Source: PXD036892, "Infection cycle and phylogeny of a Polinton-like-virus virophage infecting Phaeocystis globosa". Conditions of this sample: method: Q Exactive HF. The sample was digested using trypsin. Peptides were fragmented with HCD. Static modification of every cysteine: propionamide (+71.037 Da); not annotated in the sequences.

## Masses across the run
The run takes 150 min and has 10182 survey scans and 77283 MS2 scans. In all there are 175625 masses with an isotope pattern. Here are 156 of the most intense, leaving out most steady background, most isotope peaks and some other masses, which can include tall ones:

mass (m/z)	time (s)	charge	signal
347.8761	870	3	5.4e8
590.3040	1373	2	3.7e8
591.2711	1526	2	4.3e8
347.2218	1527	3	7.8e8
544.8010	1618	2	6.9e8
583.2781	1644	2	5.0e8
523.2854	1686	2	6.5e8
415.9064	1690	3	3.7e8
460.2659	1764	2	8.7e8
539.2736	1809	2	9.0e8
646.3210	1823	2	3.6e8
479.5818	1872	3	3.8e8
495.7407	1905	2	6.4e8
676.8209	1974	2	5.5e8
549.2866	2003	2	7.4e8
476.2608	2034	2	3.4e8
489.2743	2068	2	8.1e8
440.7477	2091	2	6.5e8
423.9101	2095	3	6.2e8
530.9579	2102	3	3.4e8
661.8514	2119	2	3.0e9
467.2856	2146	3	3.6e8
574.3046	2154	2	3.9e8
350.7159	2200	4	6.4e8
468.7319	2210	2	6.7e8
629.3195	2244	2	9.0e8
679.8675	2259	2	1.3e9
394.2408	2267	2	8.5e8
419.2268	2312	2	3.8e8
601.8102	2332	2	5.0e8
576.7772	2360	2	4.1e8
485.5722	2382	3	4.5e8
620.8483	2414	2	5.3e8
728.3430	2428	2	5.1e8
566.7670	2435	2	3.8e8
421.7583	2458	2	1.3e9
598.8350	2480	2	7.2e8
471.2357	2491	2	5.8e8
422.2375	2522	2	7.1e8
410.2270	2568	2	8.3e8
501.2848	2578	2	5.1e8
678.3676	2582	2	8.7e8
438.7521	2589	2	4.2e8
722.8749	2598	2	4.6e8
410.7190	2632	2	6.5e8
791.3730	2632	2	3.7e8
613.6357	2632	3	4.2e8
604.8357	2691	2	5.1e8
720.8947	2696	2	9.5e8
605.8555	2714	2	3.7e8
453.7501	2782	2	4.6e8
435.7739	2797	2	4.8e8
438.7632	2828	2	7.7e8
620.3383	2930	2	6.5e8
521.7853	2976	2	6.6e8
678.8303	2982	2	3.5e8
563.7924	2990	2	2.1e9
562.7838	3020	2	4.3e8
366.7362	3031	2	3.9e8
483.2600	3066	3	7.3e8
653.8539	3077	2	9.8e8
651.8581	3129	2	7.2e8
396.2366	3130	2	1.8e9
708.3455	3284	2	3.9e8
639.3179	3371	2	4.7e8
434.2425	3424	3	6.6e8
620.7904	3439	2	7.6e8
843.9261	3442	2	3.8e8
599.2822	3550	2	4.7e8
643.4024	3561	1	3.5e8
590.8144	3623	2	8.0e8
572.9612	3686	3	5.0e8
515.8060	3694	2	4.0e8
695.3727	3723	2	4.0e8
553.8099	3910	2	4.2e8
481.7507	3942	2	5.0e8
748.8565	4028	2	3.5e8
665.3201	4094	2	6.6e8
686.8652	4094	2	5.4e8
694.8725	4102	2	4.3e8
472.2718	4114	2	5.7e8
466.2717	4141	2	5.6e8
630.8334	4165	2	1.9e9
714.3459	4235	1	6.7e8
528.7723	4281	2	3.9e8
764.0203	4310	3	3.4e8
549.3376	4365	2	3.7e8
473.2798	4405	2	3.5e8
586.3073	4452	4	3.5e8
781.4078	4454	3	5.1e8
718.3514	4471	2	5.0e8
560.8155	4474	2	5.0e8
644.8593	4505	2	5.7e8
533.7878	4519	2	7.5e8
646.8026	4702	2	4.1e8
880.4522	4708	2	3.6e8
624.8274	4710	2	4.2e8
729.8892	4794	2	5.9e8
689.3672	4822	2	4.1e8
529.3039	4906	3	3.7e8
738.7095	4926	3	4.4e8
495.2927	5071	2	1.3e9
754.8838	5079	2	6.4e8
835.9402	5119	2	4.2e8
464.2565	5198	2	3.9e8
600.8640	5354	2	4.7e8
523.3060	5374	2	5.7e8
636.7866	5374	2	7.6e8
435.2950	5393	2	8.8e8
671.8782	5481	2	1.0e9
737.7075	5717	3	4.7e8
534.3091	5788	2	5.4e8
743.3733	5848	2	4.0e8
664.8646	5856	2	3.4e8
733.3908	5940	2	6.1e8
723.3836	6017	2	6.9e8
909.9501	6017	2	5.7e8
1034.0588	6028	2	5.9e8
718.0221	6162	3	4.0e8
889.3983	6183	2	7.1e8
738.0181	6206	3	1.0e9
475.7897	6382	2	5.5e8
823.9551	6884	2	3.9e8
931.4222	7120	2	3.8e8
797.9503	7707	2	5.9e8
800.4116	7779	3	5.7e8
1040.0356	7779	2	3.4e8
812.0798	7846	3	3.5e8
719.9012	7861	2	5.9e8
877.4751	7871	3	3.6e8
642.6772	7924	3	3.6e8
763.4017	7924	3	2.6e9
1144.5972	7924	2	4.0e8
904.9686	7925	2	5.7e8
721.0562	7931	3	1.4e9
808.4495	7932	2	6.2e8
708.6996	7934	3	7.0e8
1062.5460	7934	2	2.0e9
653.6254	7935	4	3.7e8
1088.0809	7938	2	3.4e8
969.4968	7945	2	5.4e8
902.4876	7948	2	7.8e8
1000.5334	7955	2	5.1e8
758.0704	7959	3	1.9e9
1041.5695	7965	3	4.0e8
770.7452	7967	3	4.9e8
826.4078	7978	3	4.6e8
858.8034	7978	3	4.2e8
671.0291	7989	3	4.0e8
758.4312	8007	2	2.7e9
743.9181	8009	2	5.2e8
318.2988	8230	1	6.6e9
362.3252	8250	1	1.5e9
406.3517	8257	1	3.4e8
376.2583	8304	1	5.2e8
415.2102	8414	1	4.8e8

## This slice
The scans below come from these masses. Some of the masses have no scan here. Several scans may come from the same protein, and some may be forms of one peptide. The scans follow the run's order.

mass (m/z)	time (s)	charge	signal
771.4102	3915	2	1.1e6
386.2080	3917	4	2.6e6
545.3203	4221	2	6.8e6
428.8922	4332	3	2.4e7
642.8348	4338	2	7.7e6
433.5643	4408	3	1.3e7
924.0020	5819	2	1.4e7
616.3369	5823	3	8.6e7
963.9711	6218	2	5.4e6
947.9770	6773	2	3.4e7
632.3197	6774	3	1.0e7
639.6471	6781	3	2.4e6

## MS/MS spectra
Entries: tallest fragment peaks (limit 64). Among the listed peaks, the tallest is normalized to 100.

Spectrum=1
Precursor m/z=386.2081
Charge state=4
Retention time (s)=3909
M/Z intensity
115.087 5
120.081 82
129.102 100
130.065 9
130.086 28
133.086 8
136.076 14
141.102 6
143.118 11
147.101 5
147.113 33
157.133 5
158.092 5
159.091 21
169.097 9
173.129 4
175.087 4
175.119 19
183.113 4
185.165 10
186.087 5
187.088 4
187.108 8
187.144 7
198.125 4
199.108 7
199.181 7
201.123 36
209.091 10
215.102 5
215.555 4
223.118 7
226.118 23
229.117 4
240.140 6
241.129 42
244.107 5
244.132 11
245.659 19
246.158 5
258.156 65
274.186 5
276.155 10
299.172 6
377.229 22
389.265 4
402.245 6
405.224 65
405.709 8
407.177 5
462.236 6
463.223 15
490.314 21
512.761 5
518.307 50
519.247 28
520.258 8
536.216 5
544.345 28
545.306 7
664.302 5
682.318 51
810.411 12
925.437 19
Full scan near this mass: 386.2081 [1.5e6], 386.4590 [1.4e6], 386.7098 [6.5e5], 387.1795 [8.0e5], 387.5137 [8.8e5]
Top hit: TRFLVDKYGWEK
Match confidence: high, 99%
Other possibilities: none found
Assignments:
m/z 147.113: y(1)
m/z 276.155: y(2)
m/z 462.236: y(3)
m/z 682.318: y(5)
m/z 810.411: y(6)
m/z 405.709: y(6) 2+
m/z 925.437: y(7)
m/z 463.223: y(7) 2+
m/z 512.761: y(8) 2+
m/z 258.156: b(2)
m/z 405.224: b(3)
m/z 518.307: b(4)
m/z 129.102: y(1)-H2O
m/z 130.086: y(1)-NH3
m/z 664.302: y(5)-H2O
m/z 241.129: b(2)-NH3
m/z 377.229: a(3)
m/z 490.314: a(4)
m/z 187.108: int VD-CO
m/z 215.102: int VD
m/z 244.107: int GW
m/z 536.216: int YGWE
m/z 120.081: imm(F)
m/z 136.076: imm(Y)
m/z 159.091: imm(W)

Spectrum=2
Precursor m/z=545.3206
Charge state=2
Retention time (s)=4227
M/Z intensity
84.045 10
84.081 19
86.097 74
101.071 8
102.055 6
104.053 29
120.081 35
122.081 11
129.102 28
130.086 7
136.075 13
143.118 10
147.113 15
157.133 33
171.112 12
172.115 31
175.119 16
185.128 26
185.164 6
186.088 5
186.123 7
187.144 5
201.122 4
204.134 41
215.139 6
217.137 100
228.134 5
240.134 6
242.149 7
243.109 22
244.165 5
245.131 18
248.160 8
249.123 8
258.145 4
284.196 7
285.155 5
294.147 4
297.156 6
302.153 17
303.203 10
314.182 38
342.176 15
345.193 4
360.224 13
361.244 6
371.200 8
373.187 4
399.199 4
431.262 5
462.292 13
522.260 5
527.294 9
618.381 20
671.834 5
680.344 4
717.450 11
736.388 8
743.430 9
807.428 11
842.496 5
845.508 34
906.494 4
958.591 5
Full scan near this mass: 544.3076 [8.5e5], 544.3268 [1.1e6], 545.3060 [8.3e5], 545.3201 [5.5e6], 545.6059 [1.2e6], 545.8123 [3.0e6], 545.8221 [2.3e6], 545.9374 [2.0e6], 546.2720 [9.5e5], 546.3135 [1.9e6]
Top hit: MLGAVGVTLTK
Match confidence: high, 99%
Other possibilities: none found
Assignments:
m/z 147.113: y(1)
m/z 248.160: y(2)
m/z 361.244: y(3)
m/z 462.292: y(4)
m/z 618.381: y(6)
m/z 717.450: y(7)
m/z 845.508: y(9)
m/z 958.591: y(10)
m/z 245.131: b(2)
m/z 302.153: b(3)
m/z 373.187: b(4)
m/z 129.102: y(1)-H2O
m/z 130.086: y(1)-NH3
m/z 217.137: a(2)
m/z 345.193: a(4)
m/z 228.134: int GAV
m/z 240.134: int GVT-H2O
m/z 242.149: int LGA
m/z 258.145: int GVT
m/z 285.155: int GAVG
m/z 84.081: imm(K-NH3)
m/z 86.097: imm(L/I)
m/z 104.053: imm(M)

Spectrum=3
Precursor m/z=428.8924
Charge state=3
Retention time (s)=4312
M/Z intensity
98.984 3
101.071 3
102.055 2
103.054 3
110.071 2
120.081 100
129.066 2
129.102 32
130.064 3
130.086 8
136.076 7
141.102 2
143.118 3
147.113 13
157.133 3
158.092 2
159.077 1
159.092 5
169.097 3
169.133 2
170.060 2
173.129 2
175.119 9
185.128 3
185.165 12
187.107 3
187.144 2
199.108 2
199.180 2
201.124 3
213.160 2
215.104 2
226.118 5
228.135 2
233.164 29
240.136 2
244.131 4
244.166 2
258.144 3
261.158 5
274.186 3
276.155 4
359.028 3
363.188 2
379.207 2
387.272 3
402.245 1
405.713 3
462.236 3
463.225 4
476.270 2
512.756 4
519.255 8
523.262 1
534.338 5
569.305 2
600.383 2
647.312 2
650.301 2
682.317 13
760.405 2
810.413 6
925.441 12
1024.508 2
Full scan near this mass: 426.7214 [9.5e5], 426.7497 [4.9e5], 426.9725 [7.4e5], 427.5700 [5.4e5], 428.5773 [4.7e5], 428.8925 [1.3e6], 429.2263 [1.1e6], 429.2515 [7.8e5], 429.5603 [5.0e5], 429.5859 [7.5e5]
Against scan 1, this peptide measures about 257.15 Da lighter. Shared peaks include scan 1's y(2), y(3), y(5), y(6), y(6) 2+, y(7), y(7) 2+ and y(8) 2+. Shifted by that mass: scan 1's b(4) to 261.158 (b(2) here).
Top hit: FLVDKYGWEK
Match confidence: high, 99%
Other possibilities: none found
Assignments:
m/z 147.113: y(1)
m/z 276.155: y(2)
m/z 462.236: y(3)
m/z 519.255: y(4)
m/z 682.317: y(5)
m/z 810.413: y(6)
m/z 405.713: y(6) 2+
m/z 925.441: y(7)
m/z 463.225: y(7) 2+
m/z 1024.508: y(8)
m/z 512.756: y(8) 2+
m/z 569.305: y(9) 2+
m/z 261.158: b(2)
m/z 129.102: y(1)-H2O
m/z 130.086: y(1)-NH3
m/z 258.144: y(2)-H2O
m/z 233.164: a(2)
m/z 185.165: int LV-CO
m/z 187.107: int VD-CO
m/z 213.160: int LV
m/z 215.104: int VD
m/z 244.131: int DK
m/z 102.055: imm(E)
m/z 120.081: imm(F)
m/z 136.076: imm(Y)
m/z 159.092: imm(W)

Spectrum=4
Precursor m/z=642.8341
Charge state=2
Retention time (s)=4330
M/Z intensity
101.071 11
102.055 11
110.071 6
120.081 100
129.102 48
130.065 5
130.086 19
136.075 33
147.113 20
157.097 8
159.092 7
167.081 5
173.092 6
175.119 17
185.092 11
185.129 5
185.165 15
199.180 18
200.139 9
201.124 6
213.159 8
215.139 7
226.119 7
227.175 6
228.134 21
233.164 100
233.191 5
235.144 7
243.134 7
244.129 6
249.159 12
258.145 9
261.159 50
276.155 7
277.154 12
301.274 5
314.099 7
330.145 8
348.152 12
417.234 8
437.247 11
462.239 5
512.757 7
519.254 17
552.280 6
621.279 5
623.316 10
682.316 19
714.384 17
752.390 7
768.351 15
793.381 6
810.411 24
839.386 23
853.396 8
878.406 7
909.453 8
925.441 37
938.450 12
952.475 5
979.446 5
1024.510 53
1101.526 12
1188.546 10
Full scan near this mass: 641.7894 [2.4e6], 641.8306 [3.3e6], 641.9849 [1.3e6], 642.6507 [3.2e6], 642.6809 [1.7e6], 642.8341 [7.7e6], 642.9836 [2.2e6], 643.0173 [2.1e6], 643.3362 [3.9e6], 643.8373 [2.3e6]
The same neutral mass as scan 3, in a different charge state and at about the same time. The peaks in common include scan 3's y(2), y(3), y(4), y(5), y(6), y(7), y(8) and y(8) 2+.
Top hit: FLVDKYGWEK
Match confidence: high, 99%
Other possibilities: none found
Assignments:
m/z 147.113: y(1)
m/z 276.155: y(2)
m/z 462.239: y(3)
m/z 519.254: y(4)
m/z 682.316: y(5)
m/z 810.411: y(6)
m/z 925.441: y(7)
m/z 1024.510: y(8)
m/z 512.757: y(8) 2+
m/z 261.159: b(2)
m/z 129.102: y(1)-H2O
m/z 130.086: y(1)-NH3
m/z 258.145: y(2)-H2O
m/z 793.381: y(6)-NH3
m/z 233.164: a(2)
m/z 185.165: int LV-CO
m/z 213.159: int LV
m/z 244.129: int DK
m/z 102.055: imm(E)
m/z 120.081: imm(F)
m/z 136.075: imm(Y)
m/z 159.092: imm(W)

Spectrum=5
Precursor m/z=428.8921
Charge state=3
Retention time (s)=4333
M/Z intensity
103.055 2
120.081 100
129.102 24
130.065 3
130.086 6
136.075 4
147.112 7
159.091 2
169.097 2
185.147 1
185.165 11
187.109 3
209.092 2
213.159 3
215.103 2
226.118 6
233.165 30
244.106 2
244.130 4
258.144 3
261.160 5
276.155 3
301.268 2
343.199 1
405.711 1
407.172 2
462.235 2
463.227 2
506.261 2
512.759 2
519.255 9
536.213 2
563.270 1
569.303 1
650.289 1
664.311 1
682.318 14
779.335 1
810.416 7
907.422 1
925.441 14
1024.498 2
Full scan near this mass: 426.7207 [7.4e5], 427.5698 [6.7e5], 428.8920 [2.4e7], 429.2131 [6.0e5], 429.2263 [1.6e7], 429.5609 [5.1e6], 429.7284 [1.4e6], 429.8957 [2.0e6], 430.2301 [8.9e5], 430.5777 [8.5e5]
Same neutral mass as scan 4, at another charge and at about the same time. Shared peaks include scan 4's y(1), y(2), y(3), y(4), y(5), y(6), y(7) and y(8) 2+.
Top hit: FLVDKYGWEK
Match confidence: high, 99%
Other possibilities: none found
Assignments:
m/z 147.112: y(1)
m/z 276.155: y(2)
m/z 462.235: y(3)
m/z 519.255: y(4)
m/z 682.318: y(5)
m/z 810.416: y(6)
m/z 405.711: y(6) 2+
m/z 925.441: y(7)
m/z 463.227: y(7) 2+
m/z 512.759: y(8) 2+
m/z 569.303: y(9) 2+
m/z 261.160: b(2)
m/z 129.102: y(1)-H2O
m/z 130.086: y(1)-NH3
m/z 258.144: y(2)-H2O
m/z 664.311: y(5)-H2O
m/z 907.422: y(7)-H2O
m/z 233.165: a(2)
m/z 185.165: int LV-CO
m/z 187.109: int VD-CO
m/z 213.159: int LV
m/z 215.103: int VD
m/z 244.106: int GW
m/z 244.130: int DK
m/z 343.199: int VDK
m/z 407.172: int YGW
m/z 506.261: int VDKY
m/z 536.213: int YGWE
m/z 120.081: imm(F)
m/z 136.075: imm(Y)
m/z 159.091: imm(W)

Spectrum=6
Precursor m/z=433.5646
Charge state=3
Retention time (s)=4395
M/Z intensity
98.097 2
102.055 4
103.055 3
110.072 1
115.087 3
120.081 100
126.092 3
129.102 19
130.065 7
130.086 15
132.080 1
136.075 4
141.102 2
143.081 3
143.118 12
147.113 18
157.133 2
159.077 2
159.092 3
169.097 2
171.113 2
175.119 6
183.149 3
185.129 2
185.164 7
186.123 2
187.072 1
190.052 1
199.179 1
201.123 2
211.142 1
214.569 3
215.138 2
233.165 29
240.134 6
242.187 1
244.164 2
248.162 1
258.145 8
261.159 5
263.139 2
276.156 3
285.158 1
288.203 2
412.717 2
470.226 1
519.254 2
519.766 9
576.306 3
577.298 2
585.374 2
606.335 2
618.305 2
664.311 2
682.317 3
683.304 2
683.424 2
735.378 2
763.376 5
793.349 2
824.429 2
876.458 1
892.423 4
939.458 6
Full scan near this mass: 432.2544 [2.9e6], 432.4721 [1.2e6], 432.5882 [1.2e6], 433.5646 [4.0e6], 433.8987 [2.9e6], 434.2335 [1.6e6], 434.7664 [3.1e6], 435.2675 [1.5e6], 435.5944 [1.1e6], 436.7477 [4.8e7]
Relative to scan 3, this peptide measures about 14.02 Da heavier. Shared peaks include that scan's b(2), y(1), y(2), y(4) and y(5). Shifted by that mass, divided by the ion's charge: scan 3's y(6) to 824.429, y(6) 2+ to 412.717, y(7) to 939.458, y(7) 2+ to 470.226, y(8) 2+ to 519.766.
Top hit: FLVDK[Methyl]YGWEK
Match confidence: fairly high, 90%
Other possibilities: none found
Assignments:
m/z 147.113: y(1)
m/z 276.156: y(2)
m/z 519.254: y(4)
m/z 682.317: y(5)
m/z 824.429: y(6)
m/z 412.717: y(6) 2+
m/z 939.458: y(7)
m/z 470.226: y(7) 2+
m/z 519.766: y(8) 2+
m/z 576.306: y(9) 2+
m/z 261.159: b(2)
m/z 129.102: y(1)-H2O
m/z 130.086: y(1)-NH3
m/z 258.145: y(2)-H2O
m/z 664.311: y(5)-H2O
m/z 233.165: a(2)
m/z 102.055: imm(E)
m/z 120.081: imm(F)
m/z 136.075: imm(Y)
m/z 159.092: imm(W)

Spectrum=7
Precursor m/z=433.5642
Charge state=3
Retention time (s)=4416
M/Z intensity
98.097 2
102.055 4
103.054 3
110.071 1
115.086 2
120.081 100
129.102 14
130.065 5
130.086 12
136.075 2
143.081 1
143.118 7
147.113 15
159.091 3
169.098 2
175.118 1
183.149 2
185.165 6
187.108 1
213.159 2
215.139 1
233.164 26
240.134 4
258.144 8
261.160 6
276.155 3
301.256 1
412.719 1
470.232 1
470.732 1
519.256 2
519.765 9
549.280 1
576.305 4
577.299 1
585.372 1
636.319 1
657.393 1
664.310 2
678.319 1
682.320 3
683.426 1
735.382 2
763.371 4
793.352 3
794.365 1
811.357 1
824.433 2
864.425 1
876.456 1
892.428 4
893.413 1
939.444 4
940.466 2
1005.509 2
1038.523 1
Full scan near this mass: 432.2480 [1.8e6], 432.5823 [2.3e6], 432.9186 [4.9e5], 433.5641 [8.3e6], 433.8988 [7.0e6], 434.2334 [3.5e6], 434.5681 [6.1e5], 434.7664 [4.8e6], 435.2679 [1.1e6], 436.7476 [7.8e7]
The same precursor as scan 6 and at about the same time. The peaks in common include scan 6's y(2), y(4), y(5), y(6), y(6) 2+, y(7) 2+, y(8) 2+ and y(9) 2+.
Top hit: FLVDK[Methyl]YGWEK
Match confidence: fairly high, 85%
Other possibilities: another sequence or form, very low, 15%
Assignments:
m/z 147.113: y(1)
m/z 276.155: y(2)
m/z 519.256: y(4)
m/z 682.320: y(5)
m/z 824.433: y(6)
m/z 412.719: y(6) 2+
m/z 470.232: y(7) 2+
m/z 1038.523: y(8)
m/z 519.765: y(8) 2+
m/z 576.305: y(9) 2+
m/z 261.160: b(2)
m/z 129.102: y(1)-H2O
m/z 130.086: y(1)-NH3
m/z 258.144: y(2)-H2O
m/z 664.310: y(5)-H2O
m/z 233.164: a(2)
m/z 185.165: int LV-CO
m/z 213.159: int LV
m/z 549.280: int K[Methyl]YGW
m/z 102.055: imm(E)
m/z 120.081: imm(F)
m/z 136.075: imm(Y)
m/z 159.091: imm(W)
m/z 470.732: y(7) 2+ isotope

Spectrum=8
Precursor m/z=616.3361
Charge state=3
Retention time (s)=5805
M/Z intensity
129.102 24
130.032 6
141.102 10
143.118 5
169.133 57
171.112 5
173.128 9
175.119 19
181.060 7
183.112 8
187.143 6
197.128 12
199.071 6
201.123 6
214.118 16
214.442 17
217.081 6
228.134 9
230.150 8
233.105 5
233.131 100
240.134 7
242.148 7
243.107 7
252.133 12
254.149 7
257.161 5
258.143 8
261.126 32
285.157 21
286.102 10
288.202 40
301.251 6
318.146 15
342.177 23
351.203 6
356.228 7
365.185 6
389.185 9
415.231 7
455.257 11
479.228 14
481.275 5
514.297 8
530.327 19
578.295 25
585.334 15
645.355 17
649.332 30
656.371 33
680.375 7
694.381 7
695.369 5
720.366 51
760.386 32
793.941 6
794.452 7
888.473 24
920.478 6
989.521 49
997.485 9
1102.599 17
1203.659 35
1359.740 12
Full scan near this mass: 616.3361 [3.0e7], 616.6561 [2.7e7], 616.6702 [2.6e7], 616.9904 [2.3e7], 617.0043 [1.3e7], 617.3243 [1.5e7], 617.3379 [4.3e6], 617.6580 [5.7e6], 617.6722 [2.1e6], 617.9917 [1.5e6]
Top hit: M[Oxidation]LGAVGVTLTKDDLELR
Match confidence: high, 99%
Other possibilities: none found
Assignments:
m/z 175.119: y(1)
m/z 288.202: y(2)
m/z 530.327: y(4)
m/z 645.355: y(5)
m/z 760.386: y(6)
m/z 888.473: y(7)
m/z 989.521: y(8)
m/z 1102.599: y(9)
m/z 1203.659: y(10)
m/z 1359.740: y(12)
m/z 680.375: y(12) 2+
m/z 793.941: y(15) 2+
m/z 261.126: b(2)
m/z 318.146: b(3)
m/z 389.185: b(4)
m/z 197.128: b(2)-CH4SO
m/z 254.149: b(3)-CH4SO
m/z 481.275: b(6)-CH4SO
m/z 233.131: a(2)
m/z 143.118: int LG-CO
m/z 171.112: int LG
m/z 173.128: int VT-CO
m/z 183.112: int VT-H2O
m/z 201.123: int VT
m/z 228.134: int GAV
m/z 230.150: int TK
m/z 240.134: int GVT-H2O
m/z 242.148: int LGA
m/z 258.143: int GVT
m/z 285.157: int GAVG

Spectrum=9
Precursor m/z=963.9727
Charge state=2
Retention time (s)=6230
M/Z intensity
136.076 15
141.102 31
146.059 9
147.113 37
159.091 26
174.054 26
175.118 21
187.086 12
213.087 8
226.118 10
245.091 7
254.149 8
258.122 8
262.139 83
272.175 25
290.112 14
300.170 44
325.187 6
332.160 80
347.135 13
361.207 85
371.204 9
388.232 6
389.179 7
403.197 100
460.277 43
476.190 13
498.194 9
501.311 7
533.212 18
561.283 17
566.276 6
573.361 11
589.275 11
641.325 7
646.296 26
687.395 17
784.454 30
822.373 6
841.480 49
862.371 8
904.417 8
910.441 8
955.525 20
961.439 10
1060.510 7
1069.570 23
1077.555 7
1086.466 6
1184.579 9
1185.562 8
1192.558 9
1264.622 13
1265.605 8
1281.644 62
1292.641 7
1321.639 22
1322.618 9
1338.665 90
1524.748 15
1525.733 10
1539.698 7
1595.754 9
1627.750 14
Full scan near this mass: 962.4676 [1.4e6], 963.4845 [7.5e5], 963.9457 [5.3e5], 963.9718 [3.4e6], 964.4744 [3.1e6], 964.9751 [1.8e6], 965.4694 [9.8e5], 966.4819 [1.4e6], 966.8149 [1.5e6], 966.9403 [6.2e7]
Top hit: IW[Dioxidation]AWGPDNNGPNIVVDK
Match confidence: fairly high, 85%
Other possibilities: another sequence or form, very low, 15%
Assignments:
m/z 147.113: y(1)
m/z 262.139: y(2)
m/z 361.207: y(3)
m/z 460.277: y(4)
m/z 573.361: y(5)
m/z 687.395: y(6)
m/z 784.454: y(7)
m/z 841.480: y(8)
m/z 955.525: y(9)
m/z 1069.570: y(10)
m/z 1184.579: y(11)
m/z 1281.644: y(12)
m/z 641.325: y(12) 2+
m/z 1338.665: y(13)
m/z 1524.748: y(14)
m/z 332.160: b(2)
m/z 403.197: b(3)
m/z 589.275: b(4)
m/z 646.296: b(5)
m/z 1086.466: b(9)
m/z 1264.622: y(12)-NH3
m/z 1321.639: y(13)-NH3
m/z 561.283: a(4)
m/z 213.087: int PD
m/z 258.122: int AW
m/z 290.112: int W[Dioxidation]A
m/z 325.187: int PNI
m/z 476.190: int W[Dioxidation]AW
m/z 498.194: int PDNNG
m/z 533.212: int W[Dioxidation]AWG
m/z 159.091: imm(W)

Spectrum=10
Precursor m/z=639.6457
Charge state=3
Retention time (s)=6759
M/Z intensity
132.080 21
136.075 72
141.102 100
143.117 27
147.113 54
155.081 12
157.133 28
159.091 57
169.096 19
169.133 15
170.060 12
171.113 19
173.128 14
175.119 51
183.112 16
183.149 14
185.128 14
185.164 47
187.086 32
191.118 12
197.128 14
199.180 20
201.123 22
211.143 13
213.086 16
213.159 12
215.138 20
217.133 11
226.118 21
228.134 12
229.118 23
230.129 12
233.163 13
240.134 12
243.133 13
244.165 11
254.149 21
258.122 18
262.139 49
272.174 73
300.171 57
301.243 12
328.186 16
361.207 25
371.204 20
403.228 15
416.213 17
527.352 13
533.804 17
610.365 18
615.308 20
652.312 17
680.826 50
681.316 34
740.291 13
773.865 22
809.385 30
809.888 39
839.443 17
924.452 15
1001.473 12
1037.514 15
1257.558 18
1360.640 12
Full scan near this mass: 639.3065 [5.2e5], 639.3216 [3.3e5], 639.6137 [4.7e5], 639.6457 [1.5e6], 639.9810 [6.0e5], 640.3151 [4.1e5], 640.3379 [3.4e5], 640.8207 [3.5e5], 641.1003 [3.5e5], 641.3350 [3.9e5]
Top hit: IWAWGPDNNGPNIVVDK with a sodium ion in place of a proton (+21.982 Da) (unlocalised)
Match confidence: low, 40%
Other possibilities: another sequence or form, low, 60%
Assignments:
m/z 147.113: y(1)
m/z 262.139: y(2)
m/z 361.207: y(3)
m/z 652.312: y(12) 2+
m/z 1360.640: y(13)
m/z 680.826: y(13) 2+
m/z 773.865: y(14) 2+
m/z 809.385: y(15) 2+
m/z 300.171: b(2)
m/z 371.204: b(3)
m/z 272.174: a(2)
m/z 159.091: imm(W)
m/z 809.888: y(15) 2+ isotope

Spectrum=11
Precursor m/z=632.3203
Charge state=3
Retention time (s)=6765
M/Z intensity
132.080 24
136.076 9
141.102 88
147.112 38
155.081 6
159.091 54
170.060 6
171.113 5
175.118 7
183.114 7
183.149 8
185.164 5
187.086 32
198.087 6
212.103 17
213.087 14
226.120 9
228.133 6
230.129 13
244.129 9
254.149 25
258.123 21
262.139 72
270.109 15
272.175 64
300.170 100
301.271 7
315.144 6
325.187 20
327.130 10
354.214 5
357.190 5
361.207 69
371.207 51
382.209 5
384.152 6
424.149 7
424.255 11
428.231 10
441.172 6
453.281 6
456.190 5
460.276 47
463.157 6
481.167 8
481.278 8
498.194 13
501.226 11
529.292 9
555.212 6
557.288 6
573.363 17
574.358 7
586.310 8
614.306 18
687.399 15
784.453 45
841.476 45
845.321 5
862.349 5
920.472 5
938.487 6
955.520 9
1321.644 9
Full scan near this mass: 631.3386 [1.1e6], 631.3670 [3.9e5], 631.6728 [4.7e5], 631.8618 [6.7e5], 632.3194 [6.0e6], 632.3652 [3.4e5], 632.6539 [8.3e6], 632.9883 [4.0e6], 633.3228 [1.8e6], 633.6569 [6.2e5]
Compared with scan 9, this peptide measures about 31.99 Da lighter. The peaks in common include that scan's y(2), y(3), y(4), y(5), y(6), y(7), y(8) and y(9). Shifted by that mass: that scan's b(2) to 300.170, b(3) to 371.207, b(4) to 557.288, b(5) to 614.306.
Top hit: IWAWGPDNNGPNIVVDK
Match confidence: high, 99%
Other possibilities: none found
Assignments:
m/z 147.112: y(1)
m/z 262.139: y(2)
m/z 361.207: y(3)
m/z 460.276: y(4)
m/z 573.363: y(5)
m/z 687.399: y(6)
m/z 784.453: y(7)
m/z 841.476: y(8)
m/z 955.520: y(9)
m/z 300.170: b(2)
m/z 371.207: b(3)
m/z 557.288: b(4)
m/z 614.306: b(5)
m/z 244.129: y(2)-H2O
m/z 938.487: y(9)-NH3
m/z 1321.644: y(13)-NH3
m/z 272.175: a(2)
m/z 529.292: a(4)
m/z 586.310: a(5)
m/z 155.081: int GP
m/z 212.103: int PN
m/z 213.087: int PD
m/z 228.133: int NI
m/z 230.129: int WA-CO
m/z 258.123: int WA
m/z 270.109: int GPD
m/z 315.144: int AWG
m/z 325.187: int PNI
m/z 327.130: int PDN
m/z 382.209: int GPNI
m/z 384.152: int GPDN
m/z 424.255: int PNIV
m/z 441.172: int PDNN
m/z 456.190: int WGPD
m/z 498.194: int PDNNG
m/z 501.226: int WAWG
m/z 159.091: imm(W)

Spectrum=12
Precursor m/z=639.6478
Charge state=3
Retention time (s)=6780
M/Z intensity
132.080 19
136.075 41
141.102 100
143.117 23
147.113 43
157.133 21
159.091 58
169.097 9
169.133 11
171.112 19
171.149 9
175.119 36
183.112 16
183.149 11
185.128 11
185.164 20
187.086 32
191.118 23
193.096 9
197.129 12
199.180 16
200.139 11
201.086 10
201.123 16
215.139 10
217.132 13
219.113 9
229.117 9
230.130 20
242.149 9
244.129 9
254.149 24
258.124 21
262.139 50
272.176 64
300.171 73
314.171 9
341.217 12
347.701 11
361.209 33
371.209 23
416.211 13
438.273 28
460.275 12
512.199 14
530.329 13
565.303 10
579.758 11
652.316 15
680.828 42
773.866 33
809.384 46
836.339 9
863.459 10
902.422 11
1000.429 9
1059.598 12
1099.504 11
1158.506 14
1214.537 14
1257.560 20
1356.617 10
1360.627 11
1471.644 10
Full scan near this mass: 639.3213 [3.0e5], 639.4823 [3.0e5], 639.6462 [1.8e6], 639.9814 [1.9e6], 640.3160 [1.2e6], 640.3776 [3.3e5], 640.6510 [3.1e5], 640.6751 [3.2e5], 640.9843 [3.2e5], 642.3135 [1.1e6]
Top hit: unidentified

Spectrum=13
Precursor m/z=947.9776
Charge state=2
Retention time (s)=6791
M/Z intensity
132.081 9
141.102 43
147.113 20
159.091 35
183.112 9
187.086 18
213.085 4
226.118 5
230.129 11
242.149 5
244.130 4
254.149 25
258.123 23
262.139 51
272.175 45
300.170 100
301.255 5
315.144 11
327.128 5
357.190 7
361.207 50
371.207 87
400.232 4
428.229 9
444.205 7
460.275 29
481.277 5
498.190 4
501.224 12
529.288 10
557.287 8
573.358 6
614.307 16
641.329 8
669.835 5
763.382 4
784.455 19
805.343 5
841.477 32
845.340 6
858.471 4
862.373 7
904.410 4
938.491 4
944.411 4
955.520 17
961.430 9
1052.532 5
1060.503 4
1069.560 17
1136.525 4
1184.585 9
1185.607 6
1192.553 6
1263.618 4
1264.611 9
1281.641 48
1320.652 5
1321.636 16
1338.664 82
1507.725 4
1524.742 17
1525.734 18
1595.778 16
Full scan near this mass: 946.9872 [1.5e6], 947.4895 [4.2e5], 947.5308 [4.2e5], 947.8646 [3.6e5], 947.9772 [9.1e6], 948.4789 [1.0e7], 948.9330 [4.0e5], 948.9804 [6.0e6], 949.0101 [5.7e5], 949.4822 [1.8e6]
The same neutral mass as scan 11, at another charge and at about the same time. Recurring here: scan 11's y(1), y(2), y(3), y(4), y(5), y(7), y(8) and y(9).
Top hit: IWAWGPDNNGPNIVVDK
Match confidence: high, 99%
Other possibilities: none found
Assignments:
m/z 147.113: y(1)
m/z 262.139: y(2)
m/z 361.207: y(3)
m/z 460.275: y(4)
m/z 573.358: y(5)
m/z 784.455: y(7)
m/z 841.477: y(8)
m/z 955.520: y(9)
m/z 1069.560: y(10)
m/z 1184.585: y(11)
m/z 1281.641: y(12)
m/z 641.329: y(12) 2+
m/z 1338.664: y(13)
m/z 669.835: y(13) 2+
m/z 1524.742: y(14)
m/z 1595.778: y(15)
m/z 300.170: b(2)
m/z 371.207: b(3)
m/z 557.287: b(4)
m/z 614.307: b(5)
m/z 244.130: y(2)-H2O
m/z 938.491: y(9)-NH3
m/z 1052.532: y(10)-NH3
m/z 1264.611: y(12)-NH3
m/z 1320.652: y(13)-H2O
m/z 1321.636: y(13)-NH3
m/z 1507.725: y(14)-NH3
m/z 272.175: a(2)
m/z 529.288: a(4)
m/z 213.085: int PD
m/z 230.129: int WA-CO
m/z 258.123: int WA
m/z 315.144: int AWG
m/z 327.128: int PDN
m/z 444.205: int WAW
m/z 498.190: int PDNNG
m/z 501.224: int WAWG
m/z 159.091: imm(W)
m/z 1525.734: y(14) isotope

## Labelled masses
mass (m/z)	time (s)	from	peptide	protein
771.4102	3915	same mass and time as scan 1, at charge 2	TRFLVDKYGWEK	Tr-type G domain-containing protein (A0A7S0E0A0)
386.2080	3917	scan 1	TRFLVDKYGWEK	Tr-type G domain-containing protein (A0A7S0E0A0)
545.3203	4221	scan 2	MLGAVGVTLTK	Tr-type G domain-containing protein (A0A7S0E0A0)
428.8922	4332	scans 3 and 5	FLVDKYGWEK	Tr-type G domain-containing protein (A0A7S0E0A0)
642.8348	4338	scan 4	FLVDKYGWEK	Tr-type G domain-containing protein (A0A7S0E0A0)
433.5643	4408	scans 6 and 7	FLVDK[Methyl]YGWEK	Tr-type G domain-containing protein (A0A7S0E0A0)
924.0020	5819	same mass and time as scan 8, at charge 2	M[Oxidation]LGAVGVTLTKDDLELR	Tr-type G domain-containing protein (A0A7S0E0A0)
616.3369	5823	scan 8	M[Oxidation]LGAVGVTLTKDDLELR	Tr-type G domain-containing protein (A0A7S0E0A0)
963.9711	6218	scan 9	IW[Dioxidation]AWGPDNNGPNIVVDK	Tr-type G domain-containing protein (A0A7S0E0A0)
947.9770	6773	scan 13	IWAWGPDNNGPNIVVDK	Tr-type G domain-containing protein (A0A7S0E0A0)
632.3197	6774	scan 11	IWAWGPDNNGPNIVVDK	Tr-type G domain-containing protein (A0A7S0E0A0)
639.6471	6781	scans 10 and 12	IWAWGPDNNGPNIVVDK plus a sodium ion in place of a proton (+21.982 Da), site not determined (only a guess)	Tr-type G domain-containing protein (A0A7S0E0A0), if the peptide is right

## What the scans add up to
- Scans 1, 2, 3, 4, 5, 6, 7, 8, 9, 11 and 13: 5 peptides of Tr-type G domain-containing protein (PANT1444_LOCUS1157, A0A7S0E0A0, Phaeocystis antarctica). These scans cover residues 297-313, 624-635 and 641-657 of its 849 residues. Scan 10 may belong here too.